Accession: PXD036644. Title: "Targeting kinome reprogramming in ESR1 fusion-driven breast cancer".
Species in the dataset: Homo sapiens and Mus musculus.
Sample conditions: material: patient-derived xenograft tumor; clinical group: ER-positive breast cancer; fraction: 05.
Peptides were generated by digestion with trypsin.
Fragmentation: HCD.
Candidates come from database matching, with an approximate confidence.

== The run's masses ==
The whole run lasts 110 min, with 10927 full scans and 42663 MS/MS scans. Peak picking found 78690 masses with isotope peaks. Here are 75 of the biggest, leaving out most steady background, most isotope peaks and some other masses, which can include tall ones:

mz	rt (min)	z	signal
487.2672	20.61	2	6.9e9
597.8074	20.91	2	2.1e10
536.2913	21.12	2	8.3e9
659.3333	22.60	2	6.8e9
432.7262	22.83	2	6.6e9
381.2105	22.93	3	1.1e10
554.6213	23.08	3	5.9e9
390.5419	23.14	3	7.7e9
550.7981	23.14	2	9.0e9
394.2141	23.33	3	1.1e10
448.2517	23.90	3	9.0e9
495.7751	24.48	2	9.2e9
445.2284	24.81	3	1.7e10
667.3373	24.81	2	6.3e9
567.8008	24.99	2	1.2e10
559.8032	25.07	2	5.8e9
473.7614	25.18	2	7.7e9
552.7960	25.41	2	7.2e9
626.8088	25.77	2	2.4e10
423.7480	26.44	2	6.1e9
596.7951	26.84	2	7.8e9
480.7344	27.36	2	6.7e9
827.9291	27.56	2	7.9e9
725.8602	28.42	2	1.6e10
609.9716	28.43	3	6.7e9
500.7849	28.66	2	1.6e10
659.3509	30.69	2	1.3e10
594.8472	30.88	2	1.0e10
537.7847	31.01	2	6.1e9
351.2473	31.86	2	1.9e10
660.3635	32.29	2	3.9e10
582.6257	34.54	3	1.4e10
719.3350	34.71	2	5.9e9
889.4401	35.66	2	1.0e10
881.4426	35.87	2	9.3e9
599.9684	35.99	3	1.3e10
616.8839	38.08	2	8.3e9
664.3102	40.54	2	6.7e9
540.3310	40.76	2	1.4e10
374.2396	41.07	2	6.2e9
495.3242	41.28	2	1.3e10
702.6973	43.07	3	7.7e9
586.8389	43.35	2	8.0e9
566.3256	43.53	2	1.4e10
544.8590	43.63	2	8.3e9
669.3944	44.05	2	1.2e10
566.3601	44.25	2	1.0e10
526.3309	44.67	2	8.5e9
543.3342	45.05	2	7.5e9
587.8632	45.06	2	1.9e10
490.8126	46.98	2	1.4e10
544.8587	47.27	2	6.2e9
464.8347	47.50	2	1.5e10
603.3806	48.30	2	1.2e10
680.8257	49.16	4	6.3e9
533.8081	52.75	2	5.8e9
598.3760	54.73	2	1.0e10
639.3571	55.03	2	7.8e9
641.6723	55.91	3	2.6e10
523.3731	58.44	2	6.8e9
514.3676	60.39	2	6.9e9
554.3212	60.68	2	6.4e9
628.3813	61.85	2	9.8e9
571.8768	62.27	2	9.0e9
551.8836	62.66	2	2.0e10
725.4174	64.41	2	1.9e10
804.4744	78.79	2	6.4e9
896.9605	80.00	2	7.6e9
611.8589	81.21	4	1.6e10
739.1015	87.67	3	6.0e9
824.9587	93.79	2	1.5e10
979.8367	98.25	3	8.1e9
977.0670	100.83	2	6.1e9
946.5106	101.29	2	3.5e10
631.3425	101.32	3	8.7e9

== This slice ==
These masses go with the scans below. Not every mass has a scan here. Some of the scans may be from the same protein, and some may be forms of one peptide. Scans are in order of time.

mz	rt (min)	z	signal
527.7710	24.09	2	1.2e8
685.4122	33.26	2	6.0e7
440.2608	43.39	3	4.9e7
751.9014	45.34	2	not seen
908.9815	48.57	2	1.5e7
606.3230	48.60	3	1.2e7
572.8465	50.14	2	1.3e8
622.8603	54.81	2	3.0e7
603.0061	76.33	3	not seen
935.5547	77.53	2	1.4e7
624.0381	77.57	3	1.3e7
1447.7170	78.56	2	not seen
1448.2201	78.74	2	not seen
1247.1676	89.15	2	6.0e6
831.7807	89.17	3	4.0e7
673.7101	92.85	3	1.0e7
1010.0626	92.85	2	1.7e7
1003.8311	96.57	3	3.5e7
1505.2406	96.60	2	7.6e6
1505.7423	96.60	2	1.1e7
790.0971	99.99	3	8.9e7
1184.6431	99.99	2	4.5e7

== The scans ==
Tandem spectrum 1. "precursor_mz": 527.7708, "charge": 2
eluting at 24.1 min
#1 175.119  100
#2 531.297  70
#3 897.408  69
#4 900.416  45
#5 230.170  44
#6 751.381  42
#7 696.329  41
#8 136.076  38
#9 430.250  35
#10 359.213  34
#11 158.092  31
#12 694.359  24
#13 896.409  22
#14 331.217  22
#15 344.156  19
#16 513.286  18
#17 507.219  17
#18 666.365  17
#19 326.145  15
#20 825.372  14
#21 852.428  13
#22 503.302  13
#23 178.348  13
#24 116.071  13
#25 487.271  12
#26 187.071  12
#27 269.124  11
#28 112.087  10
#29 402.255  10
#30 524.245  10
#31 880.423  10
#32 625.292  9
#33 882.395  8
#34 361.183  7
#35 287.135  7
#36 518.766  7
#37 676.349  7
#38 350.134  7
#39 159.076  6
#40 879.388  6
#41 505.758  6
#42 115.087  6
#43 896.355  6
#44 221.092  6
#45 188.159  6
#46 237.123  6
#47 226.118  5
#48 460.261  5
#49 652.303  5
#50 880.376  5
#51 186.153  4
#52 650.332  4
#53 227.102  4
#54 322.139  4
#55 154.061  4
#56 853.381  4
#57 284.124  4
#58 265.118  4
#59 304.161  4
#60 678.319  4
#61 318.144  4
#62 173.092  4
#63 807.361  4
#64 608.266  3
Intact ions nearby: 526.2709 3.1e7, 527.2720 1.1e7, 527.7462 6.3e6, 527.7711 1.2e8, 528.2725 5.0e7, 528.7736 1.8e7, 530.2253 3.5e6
Fragment matches:
112.087: imm(R-NH3)
136.076: imm(Y)
158.092: y1-NH3
159.076: internal GE-CO
173.092: internal AT
175.119: y1
187.071: internal GE
221.092: internal YG
230.170: cleaved tag
237.123: internal TY-CO
265.118: internal TY
287.135: y2-NH3
304.161: y2
322.139: internal TYG
331.217: a1
344.156: y3-NH3
350.134: internal YGE
359.213: b1
361.183: y3
402.255: a2
430.250: b2
503.302: a3
507.219: y4-NH3
513.286: b3-H2O
518.766: parent-H2O++
524.245: y4
531.297: b3
608.266: y5-NH3
625.292: y5
666.365: a4
676.349: b4-H2O
678.319: y6-H2O
694.359: b4
696.329: y6
751.381: b5
852.428: a6
880.423: b6
Best hit: (tmt)-EATYGER
P(correct): 99%
From: Ribonucleoside-diphosphate reductase subunit M2 (RRM2, P31350)

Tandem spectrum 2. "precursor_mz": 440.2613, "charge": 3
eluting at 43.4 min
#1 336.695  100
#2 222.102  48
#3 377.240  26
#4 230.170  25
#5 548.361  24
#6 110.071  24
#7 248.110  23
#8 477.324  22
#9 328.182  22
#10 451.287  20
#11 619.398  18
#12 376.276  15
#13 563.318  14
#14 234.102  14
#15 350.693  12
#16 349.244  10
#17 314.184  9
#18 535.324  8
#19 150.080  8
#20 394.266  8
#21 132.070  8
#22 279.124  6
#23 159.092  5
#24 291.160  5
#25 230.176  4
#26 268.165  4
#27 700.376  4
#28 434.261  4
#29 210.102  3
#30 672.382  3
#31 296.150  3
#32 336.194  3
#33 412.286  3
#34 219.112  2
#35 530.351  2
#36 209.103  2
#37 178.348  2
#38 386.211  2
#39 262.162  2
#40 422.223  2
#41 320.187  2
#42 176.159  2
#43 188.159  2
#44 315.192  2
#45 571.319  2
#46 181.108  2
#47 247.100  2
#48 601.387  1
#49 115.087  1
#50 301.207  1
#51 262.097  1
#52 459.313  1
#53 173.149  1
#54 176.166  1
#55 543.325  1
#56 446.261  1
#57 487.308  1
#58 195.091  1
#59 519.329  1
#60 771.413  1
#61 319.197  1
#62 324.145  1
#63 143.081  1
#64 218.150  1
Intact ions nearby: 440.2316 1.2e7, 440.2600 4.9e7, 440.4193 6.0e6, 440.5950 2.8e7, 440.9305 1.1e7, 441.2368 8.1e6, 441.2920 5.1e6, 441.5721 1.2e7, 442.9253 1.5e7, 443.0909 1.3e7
Fragment matches:
110.071: imm(H)
159.092: imm(W)
230.170: cleaved tag
349.244: a1
350.693: b3++
376.276: y1
377.240: b1
386.211: b4++
434.261: parent-H2O+++
459.313: y2-H2O
477.324: y2
530.351: y3-H2O
535.324: a2
548.361: y3
563.318: b2
601.387: y4-H2O
619.398: y4
672.382: a3
700.376: b3
771.413: b4
Best hit: (tmt)-FWHAATK(tmt)
P(correct): 99%
From: Protein RER1 (RER1, O15258)

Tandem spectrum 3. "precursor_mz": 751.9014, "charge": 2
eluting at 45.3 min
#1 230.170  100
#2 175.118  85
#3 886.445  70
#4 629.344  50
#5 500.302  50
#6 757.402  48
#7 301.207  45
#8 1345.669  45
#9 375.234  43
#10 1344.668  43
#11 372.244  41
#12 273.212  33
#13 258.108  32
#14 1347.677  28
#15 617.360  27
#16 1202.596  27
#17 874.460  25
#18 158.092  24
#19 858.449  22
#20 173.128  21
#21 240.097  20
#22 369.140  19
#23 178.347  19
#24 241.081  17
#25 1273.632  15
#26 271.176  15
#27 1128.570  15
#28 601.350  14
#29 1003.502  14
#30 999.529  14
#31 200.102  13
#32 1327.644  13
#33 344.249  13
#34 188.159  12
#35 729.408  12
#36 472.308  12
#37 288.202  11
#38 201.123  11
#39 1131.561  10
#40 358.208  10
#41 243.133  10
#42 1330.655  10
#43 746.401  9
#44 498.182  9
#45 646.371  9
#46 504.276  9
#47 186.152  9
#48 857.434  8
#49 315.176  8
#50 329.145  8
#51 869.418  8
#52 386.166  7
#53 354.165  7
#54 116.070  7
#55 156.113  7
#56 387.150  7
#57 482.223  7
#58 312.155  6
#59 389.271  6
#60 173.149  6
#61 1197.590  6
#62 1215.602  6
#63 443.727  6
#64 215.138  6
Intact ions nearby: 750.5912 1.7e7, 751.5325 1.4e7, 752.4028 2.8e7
Fragment matches:
158.092: y1-NH3
173.128: internal SL-CO
175.118: y1
200.102: internal AQ
201.123: internal SL
215.138: internal EL-CO
230.170: cleaved tag
240.097: internal QE-H2O
243.133: internal EL
258.108: internal QE
271.176: y2-NH3
273.212: a1
288.202: y2
301.207: b1
329.145: internal AQE
344.249: a2
358.208: y3-NH3
369.140: internal EQE-H2O
372.244: b2
375.234: y3
386.166: internal QEQ
387.150: internal EQE
472.308: a3
500.302: b3
504.276: y4
601.350: a4
617.360: y5
629.344: b4
729.408: a5
746.401: y6
757.402: b5
857.434: y7-NH3
858.449: a6
869.418: b6-NH3
874.460: y7
886.445: b6
999.529: b7
1003.502: y8
1128.570: b8
1131.561: y9
1197.590: b9-H2O
1202.596: y10
1215.602: b9
Best hit: (tmt)-AAQEQELESLR
P(correct): 99%
From: Coiled-coil domain-containing protein 22 (Ccdc22, Q9JIG7, Mus musculus)

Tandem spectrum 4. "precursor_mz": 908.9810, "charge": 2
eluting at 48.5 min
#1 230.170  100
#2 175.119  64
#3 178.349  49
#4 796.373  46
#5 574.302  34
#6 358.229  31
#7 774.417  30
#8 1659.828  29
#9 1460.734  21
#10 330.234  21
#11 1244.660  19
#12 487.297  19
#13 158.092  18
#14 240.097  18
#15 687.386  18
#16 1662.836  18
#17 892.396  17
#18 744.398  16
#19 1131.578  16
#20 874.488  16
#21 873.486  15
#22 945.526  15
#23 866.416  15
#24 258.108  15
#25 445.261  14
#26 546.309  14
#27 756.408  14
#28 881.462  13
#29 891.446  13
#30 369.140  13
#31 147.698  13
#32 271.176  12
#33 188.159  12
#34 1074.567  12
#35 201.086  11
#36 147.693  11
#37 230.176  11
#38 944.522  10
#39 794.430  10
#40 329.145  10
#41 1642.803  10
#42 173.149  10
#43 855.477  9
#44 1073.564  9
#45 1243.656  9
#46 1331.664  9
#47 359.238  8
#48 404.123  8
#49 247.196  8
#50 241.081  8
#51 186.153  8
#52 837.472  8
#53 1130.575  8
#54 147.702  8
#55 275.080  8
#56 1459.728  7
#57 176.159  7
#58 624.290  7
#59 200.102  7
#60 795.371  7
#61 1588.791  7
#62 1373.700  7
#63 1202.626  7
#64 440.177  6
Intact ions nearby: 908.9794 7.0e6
Fragment matches:
158.092: y1-NH3
175.119: y1
230.170: cleaved tag
271.176: y2-NH3
329.145: internal AEQ
330.234: a1
358.229: b1
359.238: y3
445.261: b2
487.297: y4
546.309: a3
574.302: b3
687.386: b4
744.398: y6
756.408: b5-H2O
774.417: b5
855.477: b6-H2O
873.486: b6
874.488: b6 M+1
944.522: b7
1073.564: b8
1130.575: y10
1243.656: y11
1459.728: y13
Best hit: (tmt)-QSELSVAEQEQALR
P(correct): 99%
From: Coiled-coil domain-containing protein 22 (Ccdc22, Q9JIG7, Mus musculus)

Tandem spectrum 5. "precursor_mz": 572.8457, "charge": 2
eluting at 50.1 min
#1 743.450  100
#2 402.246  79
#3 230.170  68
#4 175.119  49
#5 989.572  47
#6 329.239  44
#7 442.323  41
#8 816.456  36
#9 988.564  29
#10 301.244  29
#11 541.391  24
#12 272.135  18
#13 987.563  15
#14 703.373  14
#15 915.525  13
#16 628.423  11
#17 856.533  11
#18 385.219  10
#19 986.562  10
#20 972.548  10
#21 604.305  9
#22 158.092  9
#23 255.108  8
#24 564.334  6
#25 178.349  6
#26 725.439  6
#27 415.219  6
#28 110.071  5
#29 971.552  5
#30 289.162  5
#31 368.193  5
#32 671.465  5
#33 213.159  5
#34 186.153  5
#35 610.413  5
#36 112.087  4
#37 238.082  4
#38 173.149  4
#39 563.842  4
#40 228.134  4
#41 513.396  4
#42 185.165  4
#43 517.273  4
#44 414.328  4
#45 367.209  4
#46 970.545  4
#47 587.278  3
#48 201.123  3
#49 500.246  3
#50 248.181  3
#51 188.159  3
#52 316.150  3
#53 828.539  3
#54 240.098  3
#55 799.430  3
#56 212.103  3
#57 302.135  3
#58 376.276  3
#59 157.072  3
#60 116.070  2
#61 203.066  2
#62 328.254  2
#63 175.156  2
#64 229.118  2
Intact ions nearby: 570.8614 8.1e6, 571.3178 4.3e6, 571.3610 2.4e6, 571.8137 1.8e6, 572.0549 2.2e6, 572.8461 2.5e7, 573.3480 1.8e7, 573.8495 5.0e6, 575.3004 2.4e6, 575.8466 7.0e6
Fragment matches:
112.087: imm(R-NH3)
158.092: y1-NH3
175.119: y1
185.165: internal LV-CO
201.123: internal DL-CO
203.066: internal SD
213.159: internal LV
228.134: internal LN
229.118: internal DL
230.170: cleaved tag
272.135: y2-NH3
289.162: y2
301.244: a1
302.135: internal VSD
316.150: internal SDL
329.239: b1
385.219: y3-NH3
402.246: y3
414.328: a2
415.219: internal LVSD
442.323: b2
500.246: y4-NH3
513.396: a3
517.273: y4
541.391: b3
563.842: parent-H2O++
564.334: parent-NH3++
587.278: y5-NH3
604.305: y5
610.413: b4-H2O
628.423: b4
703.373: y6
725.439: b5-H2O
743.450: b5
799.430: y7-NH3
816.456: y7
828.539: a6
856.533: b6
Best hit: (tmt)-VLVSDLNR
P(correct): 99%
From: Golgin A2 (Golga2, A0A6I8MX07, Mus musculus)

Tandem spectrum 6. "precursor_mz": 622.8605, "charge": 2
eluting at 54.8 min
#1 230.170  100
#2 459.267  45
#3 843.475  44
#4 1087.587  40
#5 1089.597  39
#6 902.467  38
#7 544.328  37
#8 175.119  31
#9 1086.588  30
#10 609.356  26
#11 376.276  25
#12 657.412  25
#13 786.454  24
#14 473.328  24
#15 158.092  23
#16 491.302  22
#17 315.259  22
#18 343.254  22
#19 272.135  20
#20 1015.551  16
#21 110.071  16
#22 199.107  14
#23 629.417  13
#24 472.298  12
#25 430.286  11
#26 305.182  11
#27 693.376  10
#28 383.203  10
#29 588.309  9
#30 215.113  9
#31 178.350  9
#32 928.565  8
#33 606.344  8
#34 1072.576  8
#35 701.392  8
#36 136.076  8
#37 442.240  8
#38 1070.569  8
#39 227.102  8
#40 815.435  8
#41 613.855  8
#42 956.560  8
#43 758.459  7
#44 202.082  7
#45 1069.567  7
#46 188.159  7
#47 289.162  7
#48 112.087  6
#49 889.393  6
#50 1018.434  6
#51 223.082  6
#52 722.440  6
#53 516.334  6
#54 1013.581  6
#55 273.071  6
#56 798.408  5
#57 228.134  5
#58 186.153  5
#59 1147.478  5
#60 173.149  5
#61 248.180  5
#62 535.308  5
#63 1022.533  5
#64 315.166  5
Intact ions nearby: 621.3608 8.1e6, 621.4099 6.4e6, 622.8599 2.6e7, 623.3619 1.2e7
Fragment matches:
112.087: imm(R-NH3)
158.092: y1-NH3
175.119: y1
202.082: internal SN
215.113: y2-NH3
228.134: internal NL
230.170: cleaved tag
272.135: y3-NH3
289.162: y3
315.166: internal SNL
315.259: a1
343.254: b1
430.286: b2
442.240: y5-NH3
459.267: y5
516.334: a3
544.328: b3
588.309: y6
613.855: parent-H2O++
629.417: a4
657.412: b4
701.392: y7
758.459: a5
786.454: b5
798.408: y8-NH3
815.435: y8
843.475: b6
902.467: y9
928.565: a7
956.560: b7
1013.581: b8
Best hit: (tmt)-LSNLEGLGGR
P(correct): 99%
From: Chondroitin sulfate glucuronyltransferase (CHPF2, Q9P2E5)

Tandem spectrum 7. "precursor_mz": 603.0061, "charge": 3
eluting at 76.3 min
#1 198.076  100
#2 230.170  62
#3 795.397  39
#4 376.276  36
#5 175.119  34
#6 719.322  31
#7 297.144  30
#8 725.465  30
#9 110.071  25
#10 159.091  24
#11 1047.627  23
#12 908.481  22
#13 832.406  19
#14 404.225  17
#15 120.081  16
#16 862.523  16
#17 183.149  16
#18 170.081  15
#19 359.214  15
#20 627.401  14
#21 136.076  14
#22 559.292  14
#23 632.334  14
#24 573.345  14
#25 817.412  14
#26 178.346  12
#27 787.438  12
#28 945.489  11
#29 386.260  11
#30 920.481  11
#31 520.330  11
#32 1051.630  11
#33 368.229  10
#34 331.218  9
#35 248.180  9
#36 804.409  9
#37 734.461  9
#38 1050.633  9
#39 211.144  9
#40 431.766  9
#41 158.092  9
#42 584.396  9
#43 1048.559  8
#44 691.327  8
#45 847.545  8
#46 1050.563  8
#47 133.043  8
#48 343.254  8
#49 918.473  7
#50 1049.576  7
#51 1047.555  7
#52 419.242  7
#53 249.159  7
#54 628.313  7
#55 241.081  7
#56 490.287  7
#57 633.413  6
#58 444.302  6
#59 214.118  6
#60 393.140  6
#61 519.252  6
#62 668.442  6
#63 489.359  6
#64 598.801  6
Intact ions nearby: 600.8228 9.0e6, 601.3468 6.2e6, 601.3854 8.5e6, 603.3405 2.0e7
Fragment matches:
110.071: imm(H)
133.043: imm(C(cam))
158.092: y1-NH3
175.119: y1
230.170: cleaved tag
331.218: a1
359.214: b1
368.229: y3-NH3
431.766: y8++
559.292: b3
598.801: b9++
668.442: y6
691.327: a4
719.322: b4
725.465: y7
804.409: a5
832.406: b5
862.523: y8
945.489: b6
Best hit: (tmt)-EAEC(cam)ILHGGLLPLR
P(correct): 99%
From: Nesprin-2 (Syne2, Q6ZWQ0, Mus musculus)

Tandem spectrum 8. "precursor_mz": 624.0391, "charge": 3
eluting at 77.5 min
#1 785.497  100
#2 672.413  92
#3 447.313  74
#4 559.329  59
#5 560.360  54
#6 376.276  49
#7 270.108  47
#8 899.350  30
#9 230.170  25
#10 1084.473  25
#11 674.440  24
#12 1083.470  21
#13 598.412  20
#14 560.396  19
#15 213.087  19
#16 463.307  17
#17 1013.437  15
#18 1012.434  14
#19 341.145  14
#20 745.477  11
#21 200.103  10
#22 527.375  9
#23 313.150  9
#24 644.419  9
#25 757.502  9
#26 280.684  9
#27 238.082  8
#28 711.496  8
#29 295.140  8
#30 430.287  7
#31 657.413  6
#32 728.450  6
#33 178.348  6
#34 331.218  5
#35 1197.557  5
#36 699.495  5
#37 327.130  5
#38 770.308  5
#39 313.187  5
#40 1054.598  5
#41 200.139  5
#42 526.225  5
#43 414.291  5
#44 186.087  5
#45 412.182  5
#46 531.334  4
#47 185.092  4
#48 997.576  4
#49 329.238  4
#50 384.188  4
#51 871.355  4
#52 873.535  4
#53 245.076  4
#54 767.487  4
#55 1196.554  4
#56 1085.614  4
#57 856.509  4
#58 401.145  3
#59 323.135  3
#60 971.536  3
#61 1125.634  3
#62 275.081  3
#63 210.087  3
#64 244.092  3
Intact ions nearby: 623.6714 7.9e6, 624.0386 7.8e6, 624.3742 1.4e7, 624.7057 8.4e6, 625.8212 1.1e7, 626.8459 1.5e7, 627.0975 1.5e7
Fragment matches:
185.092: internal PD-CO
186.087: internal AN
200.103: internal GAA
213.087: internal PD
230.170: cleaved tag
244.092: internal DGA
270.108: internal PDG
331.218: b1
341.145: internal PDGA
376.276: y1
412.182: internal PDGAA
430.287: b2
447.313: y2
526.225: internal PDGAAN
531.334: a3
559.329: b3
560.396: y3
644.419: a4
657.413: y4-NH3
672.413: b4
674.440: y4
728.450: y5-NH3
745.477: y5
757.502: a5
767.487: b5-H2O
785.497: b5
856.509: y7-NH3
873.535: y7
971.536: y8-NH3
997.576: b7
1054.598: b8
1085.614: y9
1125.634: b9
Best hit: (tmt)-TVELLPDGAANLAK(tmt)
P(correct): 99%
From: Coiled-coil domain-containing protein 22 (Ccdc22, Q9JIG7, Mus musculus)

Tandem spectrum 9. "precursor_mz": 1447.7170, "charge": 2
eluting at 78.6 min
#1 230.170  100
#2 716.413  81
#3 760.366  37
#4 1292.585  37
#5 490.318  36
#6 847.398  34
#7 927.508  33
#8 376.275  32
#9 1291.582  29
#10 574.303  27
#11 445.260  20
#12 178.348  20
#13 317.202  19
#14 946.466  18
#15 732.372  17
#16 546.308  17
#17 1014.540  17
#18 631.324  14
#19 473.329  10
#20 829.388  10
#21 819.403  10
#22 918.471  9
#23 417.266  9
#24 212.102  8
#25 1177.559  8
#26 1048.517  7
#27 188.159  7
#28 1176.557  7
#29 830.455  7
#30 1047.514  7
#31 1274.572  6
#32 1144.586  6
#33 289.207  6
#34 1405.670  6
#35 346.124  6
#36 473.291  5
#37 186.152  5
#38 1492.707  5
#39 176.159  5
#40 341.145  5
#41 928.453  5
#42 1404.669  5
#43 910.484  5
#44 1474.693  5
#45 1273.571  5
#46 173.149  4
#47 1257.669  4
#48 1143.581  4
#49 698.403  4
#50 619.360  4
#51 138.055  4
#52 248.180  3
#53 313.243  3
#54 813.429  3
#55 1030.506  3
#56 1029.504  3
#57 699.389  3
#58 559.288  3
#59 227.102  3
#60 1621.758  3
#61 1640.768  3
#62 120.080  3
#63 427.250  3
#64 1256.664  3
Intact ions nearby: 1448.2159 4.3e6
Fragment matches:
120.080: imm(F)
212.102: internal PN
227.102: internal PE
230.170: cleaved tag
289.207: a1
317.202: b1
341.145: internal NPE
346.124: internal TED
376.275: y1
417.266: a2
427.250: b2-H2O
445.260: b2
473.291: y2-NH3
490.318: y2
546.308: a3
574.303: b3
619.360: y3
631.324: b4
698.403: y4-H2O
699.389: y4-NH3
716.413: y4
732.372: a5
760.366: b5
813.429: y5-NH3
819.403: a6
829.388: b6-H2O
830.455: y5
847.398: b6
910.484: y6-NH3
918.471: a7
927.508: y6
928.453: b7-H2O
946.466: b7
1014.540: y7
1029.504: b8-H2O
1030.506: b8-H2O M+1
1047.514: b8
1048.517: b8 M+1
1143.581: y8
1176.557: b9
1177.559: b9 M+1
1256.664: y9
1273.571: b10-H2O
1274.572: b10-H2O M+1
1291.582: b10
1292.585: b10 M+1
1404.669: b11
1405.670: b11 M+1
Best hit: (tmt)-SQEGESVTEDISFLESPNPENK(tmt)
P(correct): 99%
From: Protein sel-1 homolog 1 (SEL1L, Q9UBV2)

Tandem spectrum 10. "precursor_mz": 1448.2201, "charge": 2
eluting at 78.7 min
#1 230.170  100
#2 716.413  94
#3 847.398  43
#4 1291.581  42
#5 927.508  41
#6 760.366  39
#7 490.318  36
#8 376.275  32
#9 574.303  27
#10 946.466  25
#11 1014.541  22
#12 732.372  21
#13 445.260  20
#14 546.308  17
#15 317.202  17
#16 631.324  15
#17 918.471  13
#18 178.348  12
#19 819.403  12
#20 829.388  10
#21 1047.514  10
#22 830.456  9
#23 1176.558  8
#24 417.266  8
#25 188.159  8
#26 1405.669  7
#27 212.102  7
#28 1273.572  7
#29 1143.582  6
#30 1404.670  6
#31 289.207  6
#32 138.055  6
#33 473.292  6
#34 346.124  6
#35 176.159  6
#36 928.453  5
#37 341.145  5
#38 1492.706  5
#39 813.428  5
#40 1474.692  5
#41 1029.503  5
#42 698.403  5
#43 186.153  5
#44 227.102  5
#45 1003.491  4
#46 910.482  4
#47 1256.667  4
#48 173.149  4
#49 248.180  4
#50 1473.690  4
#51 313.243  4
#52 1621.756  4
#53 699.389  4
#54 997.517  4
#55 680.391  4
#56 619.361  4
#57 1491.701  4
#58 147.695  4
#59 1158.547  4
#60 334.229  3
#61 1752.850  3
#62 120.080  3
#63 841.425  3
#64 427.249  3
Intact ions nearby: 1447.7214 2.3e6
Fragment matches:
120.080: imm(F)
212.102: internal PN
227.102: internal PE
230.170: cleaved tag
289.207: a1
317.202: b1
341.145: internal NPE
346.124: internal TED
376.275: y1
417.266: a2
427.249: b2-H2O
445.260: b2
473.292: y2-NH3
490.318: y2
546.308: a3
574.303: b3
619.361: y3
631.324: b4
698.403: y4-H2O
699.389: y4-NH3
716.413: y4
732.372: a5
760.366: b5
813.428: y5-NH3
819.403: a6
829.388: b6-H2O
830.456: y5
847.398: b6
910.482: y6-NH3
918.471: a7
927.508: y6
928.453: b7-H2O
946.466: b7
997.517: y7-NH3
1014.541: y7
1029.503: b8-H2O
1047.514: b8
1143.582: y8
1158.547: b9-H2O
1176.558: b9
1256.667: y9
1273.572: b10-H2O
1291.581: b10
1404.670: b11
1405.669: b11 M+1
1473.690: b12-H2O
1474.692: b12-H2O M+1
1491.701: b12
1492.706: b12 M+1
Best hit: (tmt)-SQEGESVTEDISFLESPNPENK(tmt) with an M+1 precursor
P(correct): 99%
From: Protein sel-1 homolog 1 (SEL1L, Q9UBV2)

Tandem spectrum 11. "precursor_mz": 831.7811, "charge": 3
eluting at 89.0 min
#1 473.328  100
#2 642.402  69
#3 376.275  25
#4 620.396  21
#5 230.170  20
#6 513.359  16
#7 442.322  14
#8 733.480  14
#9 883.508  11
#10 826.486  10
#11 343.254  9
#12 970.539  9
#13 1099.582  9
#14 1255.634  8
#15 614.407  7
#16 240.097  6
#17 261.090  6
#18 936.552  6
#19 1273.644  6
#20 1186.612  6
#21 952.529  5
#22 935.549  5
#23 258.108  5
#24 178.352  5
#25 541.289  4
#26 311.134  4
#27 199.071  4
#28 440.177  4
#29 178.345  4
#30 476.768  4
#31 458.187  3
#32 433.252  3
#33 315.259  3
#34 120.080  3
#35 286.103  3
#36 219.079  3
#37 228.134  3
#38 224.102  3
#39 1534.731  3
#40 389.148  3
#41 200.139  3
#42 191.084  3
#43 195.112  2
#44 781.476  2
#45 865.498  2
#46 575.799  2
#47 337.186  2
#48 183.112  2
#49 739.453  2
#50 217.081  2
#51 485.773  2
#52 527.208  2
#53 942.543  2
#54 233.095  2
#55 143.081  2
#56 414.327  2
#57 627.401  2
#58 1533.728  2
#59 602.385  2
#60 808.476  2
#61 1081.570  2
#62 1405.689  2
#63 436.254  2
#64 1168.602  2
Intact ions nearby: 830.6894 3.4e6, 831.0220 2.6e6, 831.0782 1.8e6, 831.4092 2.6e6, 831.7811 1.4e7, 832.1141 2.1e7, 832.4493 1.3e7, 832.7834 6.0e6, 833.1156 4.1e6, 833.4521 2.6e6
Fragment matches:
120.080: imm(F)
191.084: internal SM-CO
199.071: internal SE-H2O
200.139: internal QV-CO
217.081: internal SE
219.079: internal SM
228.134: internal QV
230.170: cleaved tag
233.095: internal ME-CO
240.097: internal EQ-H2O
258.108: internal EQ
261.090: internal ME
315.259: a1
343.254: b1
376.275: y1
389.148: internal MEQ
414.327: a2
442.322: b2
458.187: internal PSGSE
473.328: y2
513.359: b3
602.385: y3-H2O
614.407: a4
620.396: y3
642.402: b4
733.480: y4
739.453: b5
808.476: b6-H2O
826.486: b6
865.498: b7-H2O
883.508: b7
942.543: a8
952.529: b8-H2O
970.539: b8
1081.570: b9-H2O
1099.582: b9
1168.602: b10-H2O
1186.612: b10
1255.634: b11-H2O
1273.644: b11
1533.728: b13
1534.731: b13 M+1
Best hit: (tmt)-LVAEPSGSESSMEQVLFPK(tmt)
P(correct): 99%
From: Interferon regulatory factor 9 (IRF9, Q00978)

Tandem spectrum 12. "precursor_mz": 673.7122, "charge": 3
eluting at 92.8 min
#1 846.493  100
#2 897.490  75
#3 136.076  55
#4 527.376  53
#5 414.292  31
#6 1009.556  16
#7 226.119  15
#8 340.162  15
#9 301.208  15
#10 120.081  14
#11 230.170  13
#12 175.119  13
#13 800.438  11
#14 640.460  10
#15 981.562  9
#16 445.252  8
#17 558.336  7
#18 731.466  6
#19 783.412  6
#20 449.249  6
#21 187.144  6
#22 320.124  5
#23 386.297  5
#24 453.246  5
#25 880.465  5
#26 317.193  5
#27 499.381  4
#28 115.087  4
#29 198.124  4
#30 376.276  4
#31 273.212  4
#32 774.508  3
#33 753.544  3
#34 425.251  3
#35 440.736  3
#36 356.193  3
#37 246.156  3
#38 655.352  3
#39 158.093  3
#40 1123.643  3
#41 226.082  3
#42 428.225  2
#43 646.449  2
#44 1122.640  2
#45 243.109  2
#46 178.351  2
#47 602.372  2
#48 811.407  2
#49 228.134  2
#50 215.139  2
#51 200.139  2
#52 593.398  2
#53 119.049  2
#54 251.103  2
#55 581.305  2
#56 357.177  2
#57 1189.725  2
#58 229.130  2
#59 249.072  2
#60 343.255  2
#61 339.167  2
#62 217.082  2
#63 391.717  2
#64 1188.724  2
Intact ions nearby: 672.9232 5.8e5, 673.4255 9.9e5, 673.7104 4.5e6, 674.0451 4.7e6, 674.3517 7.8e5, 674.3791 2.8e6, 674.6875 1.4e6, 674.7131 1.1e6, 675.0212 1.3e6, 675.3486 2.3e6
Fragment matches:
120.081: imm(F)
136.076: imm(Y)
158.093: y1-NH3
175.119: y1
198.124: internal PQ-CO
200.139: internal NI-CO
226.119: internal PQ
228.134: internal NI
229.130: y2-NH3
230.170: cleaved tag
243.109: internal QN
246.156: y2
273.212: a1
301.208: b1
317.193: y3
320.124: internal FGD
340.162: internal PQN
356.193: internal QNI
386.297: a2
414.292: b2
428.225: y4-NH3
440.736: y8-NH3++
445.252: y4
449.249: y8++
453.246: internal LPQN
499.381: a3
527.376: b3
558.336: y5
581.305: internal PQNIQ
655.352: y6-NH3
731.466: b5
783.412: y7-NH3
800.438: y7
846.493: b6
880.465: y8-NH3
897.490: y8
981.562: a7
1009.556: b7
1122.640: b8
1123.643: b8 M+1
Best hit: (tmt)-ALLFGDYLPQNIQAAR
P(correct): 99%
From: Protein sel-1 homolog 1 (SEL1L, Q9UBV2)

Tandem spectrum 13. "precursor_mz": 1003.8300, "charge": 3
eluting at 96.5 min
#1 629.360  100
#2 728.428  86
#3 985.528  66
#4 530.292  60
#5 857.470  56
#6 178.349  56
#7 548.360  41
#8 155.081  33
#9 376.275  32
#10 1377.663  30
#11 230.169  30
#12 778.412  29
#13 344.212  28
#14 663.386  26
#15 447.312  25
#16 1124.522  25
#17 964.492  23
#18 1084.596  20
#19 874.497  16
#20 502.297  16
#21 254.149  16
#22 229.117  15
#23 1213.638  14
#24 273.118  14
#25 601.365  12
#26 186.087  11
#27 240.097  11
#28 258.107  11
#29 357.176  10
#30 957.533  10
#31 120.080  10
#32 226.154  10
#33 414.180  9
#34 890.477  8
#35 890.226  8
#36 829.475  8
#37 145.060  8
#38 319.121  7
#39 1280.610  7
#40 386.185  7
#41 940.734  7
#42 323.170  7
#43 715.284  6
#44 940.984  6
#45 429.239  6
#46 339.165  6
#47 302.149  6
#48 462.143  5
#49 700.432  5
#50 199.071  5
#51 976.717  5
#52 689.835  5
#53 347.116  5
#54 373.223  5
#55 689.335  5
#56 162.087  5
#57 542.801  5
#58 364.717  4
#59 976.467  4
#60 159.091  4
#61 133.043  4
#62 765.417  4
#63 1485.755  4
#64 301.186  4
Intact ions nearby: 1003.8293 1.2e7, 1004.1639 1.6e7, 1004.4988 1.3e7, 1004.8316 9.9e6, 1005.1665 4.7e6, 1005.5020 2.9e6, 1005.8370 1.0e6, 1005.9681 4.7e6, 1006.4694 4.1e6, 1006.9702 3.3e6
Fragment matches:
120.080: imm(F)
133.043: imm(C(cam))
145.060: internal SG
155.081: internal PG
159.091: imm(W)
186.087: internal GQ
229.117: internal VE
230.169: cleaved tag
240.097: internal EQ-H2O
254.149: internal PGV
258.107: internal EQ
273.118: internal SGQ
302.149: internal FPG
319.121: internal C(cam)W-CO
339.165: internal VEQ-H2O
344.212: b1
347.116: internal C(cam)W
357.176: internal VEQ
376.275: y1
414.180: internal PGVC(cam)
447.312: y2
462.143: internal C(cam)WD
502.297: a2
530.292: b2
548.360: y3
601.365: a3
629.360: b3
663.386: y4
689.335: y10++
689.835: y10++ M+1
700.432: a4
715.284: internal PGVC(cam)WD
728.428: b4
778.412: y5
829.475: a5
857.470: b5
957.533: a6
964.492: y6
985.528: b6
1084.596: b7
1124.522: y7
1213.638: b8
1280.610: y9
1377.663: y10
1485.755: b11
Best hit: (tmt)-NWVVEQVESGQFPGVC(cam)WDDTAK(tmt)
P(correct): 99%
From: Interferon regulatory factor 9 (IRF9, Q00978)

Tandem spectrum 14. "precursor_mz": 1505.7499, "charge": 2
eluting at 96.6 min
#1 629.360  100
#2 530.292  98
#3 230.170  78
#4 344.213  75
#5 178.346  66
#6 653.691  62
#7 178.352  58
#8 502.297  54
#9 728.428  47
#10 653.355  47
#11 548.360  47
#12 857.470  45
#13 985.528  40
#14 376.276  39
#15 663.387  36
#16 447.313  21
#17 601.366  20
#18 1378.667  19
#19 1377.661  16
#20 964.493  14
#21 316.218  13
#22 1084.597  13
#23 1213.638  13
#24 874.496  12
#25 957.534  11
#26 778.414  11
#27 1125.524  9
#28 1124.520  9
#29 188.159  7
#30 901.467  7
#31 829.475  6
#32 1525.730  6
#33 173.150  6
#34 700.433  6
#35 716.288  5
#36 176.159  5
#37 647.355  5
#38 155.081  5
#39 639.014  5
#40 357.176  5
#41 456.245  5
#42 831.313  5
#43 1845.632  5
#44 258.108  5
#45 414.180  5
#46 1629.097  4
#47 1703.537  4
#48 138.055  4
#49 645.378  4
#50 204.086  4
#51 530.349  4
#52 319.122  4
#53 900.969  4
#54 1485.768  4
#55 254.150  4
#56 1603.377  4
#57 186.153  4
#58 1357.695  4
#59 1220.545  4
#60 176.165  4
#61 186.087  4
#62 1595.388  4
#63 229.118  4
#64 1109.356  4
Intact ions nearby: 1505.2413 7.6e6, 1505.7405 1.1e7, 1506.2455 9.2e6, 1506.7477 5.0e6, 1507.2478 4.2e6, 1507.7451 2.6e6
Fragment matches:
155.081: internal PG
186.087: internal GQ
229.118: internal VE
230.170: cleaved tag
254.150: internal PGV
258.108: internal EQ
316.218: a1
344.213: b1
357.176: internal VEQ
376.276: y1
414.180: internal PGVC(cam)
447.313: y2
456.245: internal VVEQ
502.297: a2
530.292: b2
530.349: y3-H2O
548.360: y3
601.366: a3
629.360: b3
645.378: y4-H2O
663.387: y4
700.433: a4
728.428: b4
778.414: y5
829.475: a5
857.470: b5
957.534: a6
964.493: y6
985.528: b6
1084.597: b7
1124.520: y7
1125.524: y7 M+1
1213.638: b8
1357.695: b10
1377.661: y10
1378.667: y10 M+1
Best hit: (tmt)-NWVVEQVESGQFPGVC(cam)WDDTAK(tmt) with an M+1 precursor
P(correct): 99%
From: Interferon regulatory factor 9 (IRF9, Q00978)

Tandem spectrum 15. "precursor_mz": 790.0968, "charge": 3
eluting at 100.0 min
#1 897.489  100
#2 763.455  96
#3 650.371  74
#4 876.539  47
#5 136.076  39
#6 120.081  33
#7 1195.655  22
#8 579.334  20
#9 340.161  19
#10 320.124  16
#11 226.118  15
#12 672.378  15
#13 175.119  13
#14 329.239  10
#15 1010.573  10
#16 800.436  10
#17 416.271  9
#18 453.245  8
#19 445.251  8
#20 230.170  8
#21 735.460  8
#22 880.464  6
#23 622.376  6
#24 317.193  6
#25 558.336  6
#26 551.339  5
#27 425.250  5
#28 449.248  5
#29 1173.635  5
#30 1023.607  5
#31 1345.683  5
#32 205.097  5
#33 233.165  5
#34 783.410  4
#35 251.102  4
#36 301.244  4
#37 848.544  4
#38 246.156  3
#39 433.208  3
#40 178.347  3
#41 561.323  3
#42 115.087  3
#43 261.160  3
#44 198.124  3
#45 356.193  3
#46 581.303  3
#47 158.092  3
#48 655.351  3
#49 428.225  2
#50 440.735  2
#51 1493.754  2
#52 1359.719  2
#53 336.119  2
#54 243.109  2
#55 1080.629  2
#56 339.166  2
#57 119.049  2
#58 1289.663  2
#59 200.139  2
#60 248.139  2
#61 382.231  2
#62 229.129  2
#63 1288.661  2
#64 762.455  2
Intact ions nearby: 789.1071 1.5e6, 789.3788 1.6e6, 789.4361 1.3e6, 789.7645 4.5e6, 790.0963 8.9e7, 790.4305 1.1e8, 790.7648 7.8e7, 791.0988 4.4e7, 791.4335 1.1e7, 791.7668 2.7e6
Relative to scan 12, this peptide measures about 349.15 Da heavier. The peaks in common include scan 12's y1, y2, y3, y4, y5, y7, y8 and y8++. Shifted by that mass: that scan's b1 to 650.371 (b4 here), b2 to 763.455 (b5 here), b3 to 876.539 (b6 here), b5 to 1080.629 (b8 here), b6 to 1195.655 (b9 here).
Fragment matches:
120.081: imm(F)
136.076: imm(Y)
158.092: y1-NH3
175.119: y1
198.124: internal PQ-CO
205.097: internal FG
226.118: internal PQ
229.129: y2-NH3
230.170: cleaved tag
233.165: internal LF-CO
243.109: internal QN
246.156: y2
251.102: internal SY
261.160: internal LF
301.244: a1
317.193: y3
320.124: internal FGD
329.239: b1
336.119: internal GDY
340.161: internal PQN
356.193: internal QNI
416.271: b2
428.225: y4-NH3
433.208: internal LFGD
440.735: y8-NH3++
445.251: y4
449.248: y8++
453.245: internal LPQN
551.339: a3
558.336: y5
561.323: b3-H2O
579.334: b3
581.303: internal PQNIQ
622.376: a4
650.371: b4
655.351: y6-NH3
672.378: y6
735.460: a5
763.455: b5
783.410: y7-NH3
800.436: y7
848.544: a6
876.539: b6
880.464: y8-NH3
897.489: y8
1010.573: y9
1023.607: b7
1080.629: b8
1173.635: y10
1195.655: b9
1288.661: y11
1289.663: y11 M+1
1345.683: y12
Best hit: (tmt)-VSYALLFGDYLPQNIQAAR
P(correct): 99%
From: Protein sel-1 homolog 1 (SEL1L, Q9UBV2)

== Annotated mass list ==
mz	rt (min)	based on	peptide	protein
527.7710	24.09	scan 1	(tmt)-EATYGER	RRM2
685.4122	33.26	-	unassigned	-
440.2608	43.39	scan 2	(tmt)-FWHAATK(tmt)	RER1
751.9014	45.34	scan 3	(tmt)-AAQEQELESLR	Ccdc22
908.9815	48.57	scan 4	(tmt)-QSELSVAEQEQALR	Ccdc22
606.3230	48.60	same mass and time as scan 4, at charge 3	(tmt)-QSELSVAEQEQALR	Ccdc22
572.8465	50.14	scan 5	(tmt)-VLVSDLNR	Golga2
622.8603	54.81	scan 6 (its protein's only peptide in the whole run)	(tmt)-LSNLEGLGGR	CHPF2 (rests on one peptide)
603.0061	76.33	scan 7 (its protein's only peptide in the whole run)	(tmt)-EAEC(cam)ILHGGLLPLR	Syne2 (rests on one peptide)
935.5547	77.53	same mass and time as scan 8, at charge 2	(tmt)-TVELLPDGAANLAK(tmt)	Ccdc22
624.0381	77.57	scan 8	(tmt)-TVELLPDGAANLAK(tmt)	Ccdc22
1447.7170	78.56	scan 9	(tmt)-SQEGESVTEDISFLESPNPENK(tmt)	SEL1L
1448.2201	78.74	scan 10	(tmt)-SQEGESVTEDISFLESPNPENK(tmt) with an M+1 precursor	SEL1L
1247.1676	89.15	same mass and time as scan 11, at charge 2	(tmt)-LVAEPSGSESSMEQVLFPK(tmt)	IRF9
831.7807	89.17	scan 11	(tmt)-LVAEPSGSESSMEQVLFPK(tmt)	IRF9
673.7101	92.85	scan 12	(tmt)-ALLFGDYLPQNIQAAR	SEL1L
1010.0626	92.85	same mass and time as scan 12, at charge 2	(tmt)-ALLFGDYLPQNIQAAR	SEL1L
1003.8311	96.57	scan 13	(tmt)-NWVVEQVESGQFPGVC(cam)WDDTAK(tmt)	IRF9
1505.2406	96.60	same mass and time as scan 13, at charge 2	(tmt)-NWVVEQVESGQFPGVC(cam)WDDTAK(tmt)	IRF9
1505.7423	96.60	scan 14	(tmt)-NWVVEQVESGQFPGVC(cam)WDDTAK(tmt) with an M+1 precursor	IRF9
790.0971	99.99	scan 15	(tmt)-VSYALLFGDYLPQNIQAAR	SEL1L
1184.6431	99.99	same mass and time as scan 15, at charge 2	(tmt)-VSYALLFGDYLPQNIQAAR	SEL1L

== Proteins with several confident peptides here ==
- Scans 3, 4 and 8: 3 peptides of Coiled-coil domain-containing protein 22 (Ccdc22, Q9JIG7, Mus musculus). These scans cover residues 328-338, 371-384 and 389-402 of its 627 residues.
- Scans 9, 10, 12 and 15: 3 peptides of Protein sel-1 homolog 1 (SEL1L, Q9UBV2). These scans cover residues 81-102 and 225-243 of its 794 residues.
- Scans 11, 13 and 14: 2 peptides of Interferon regulatory factor 9 (IRF9, Q00978). These scans cover residues 14-35 and 243-261 of its 393 residues.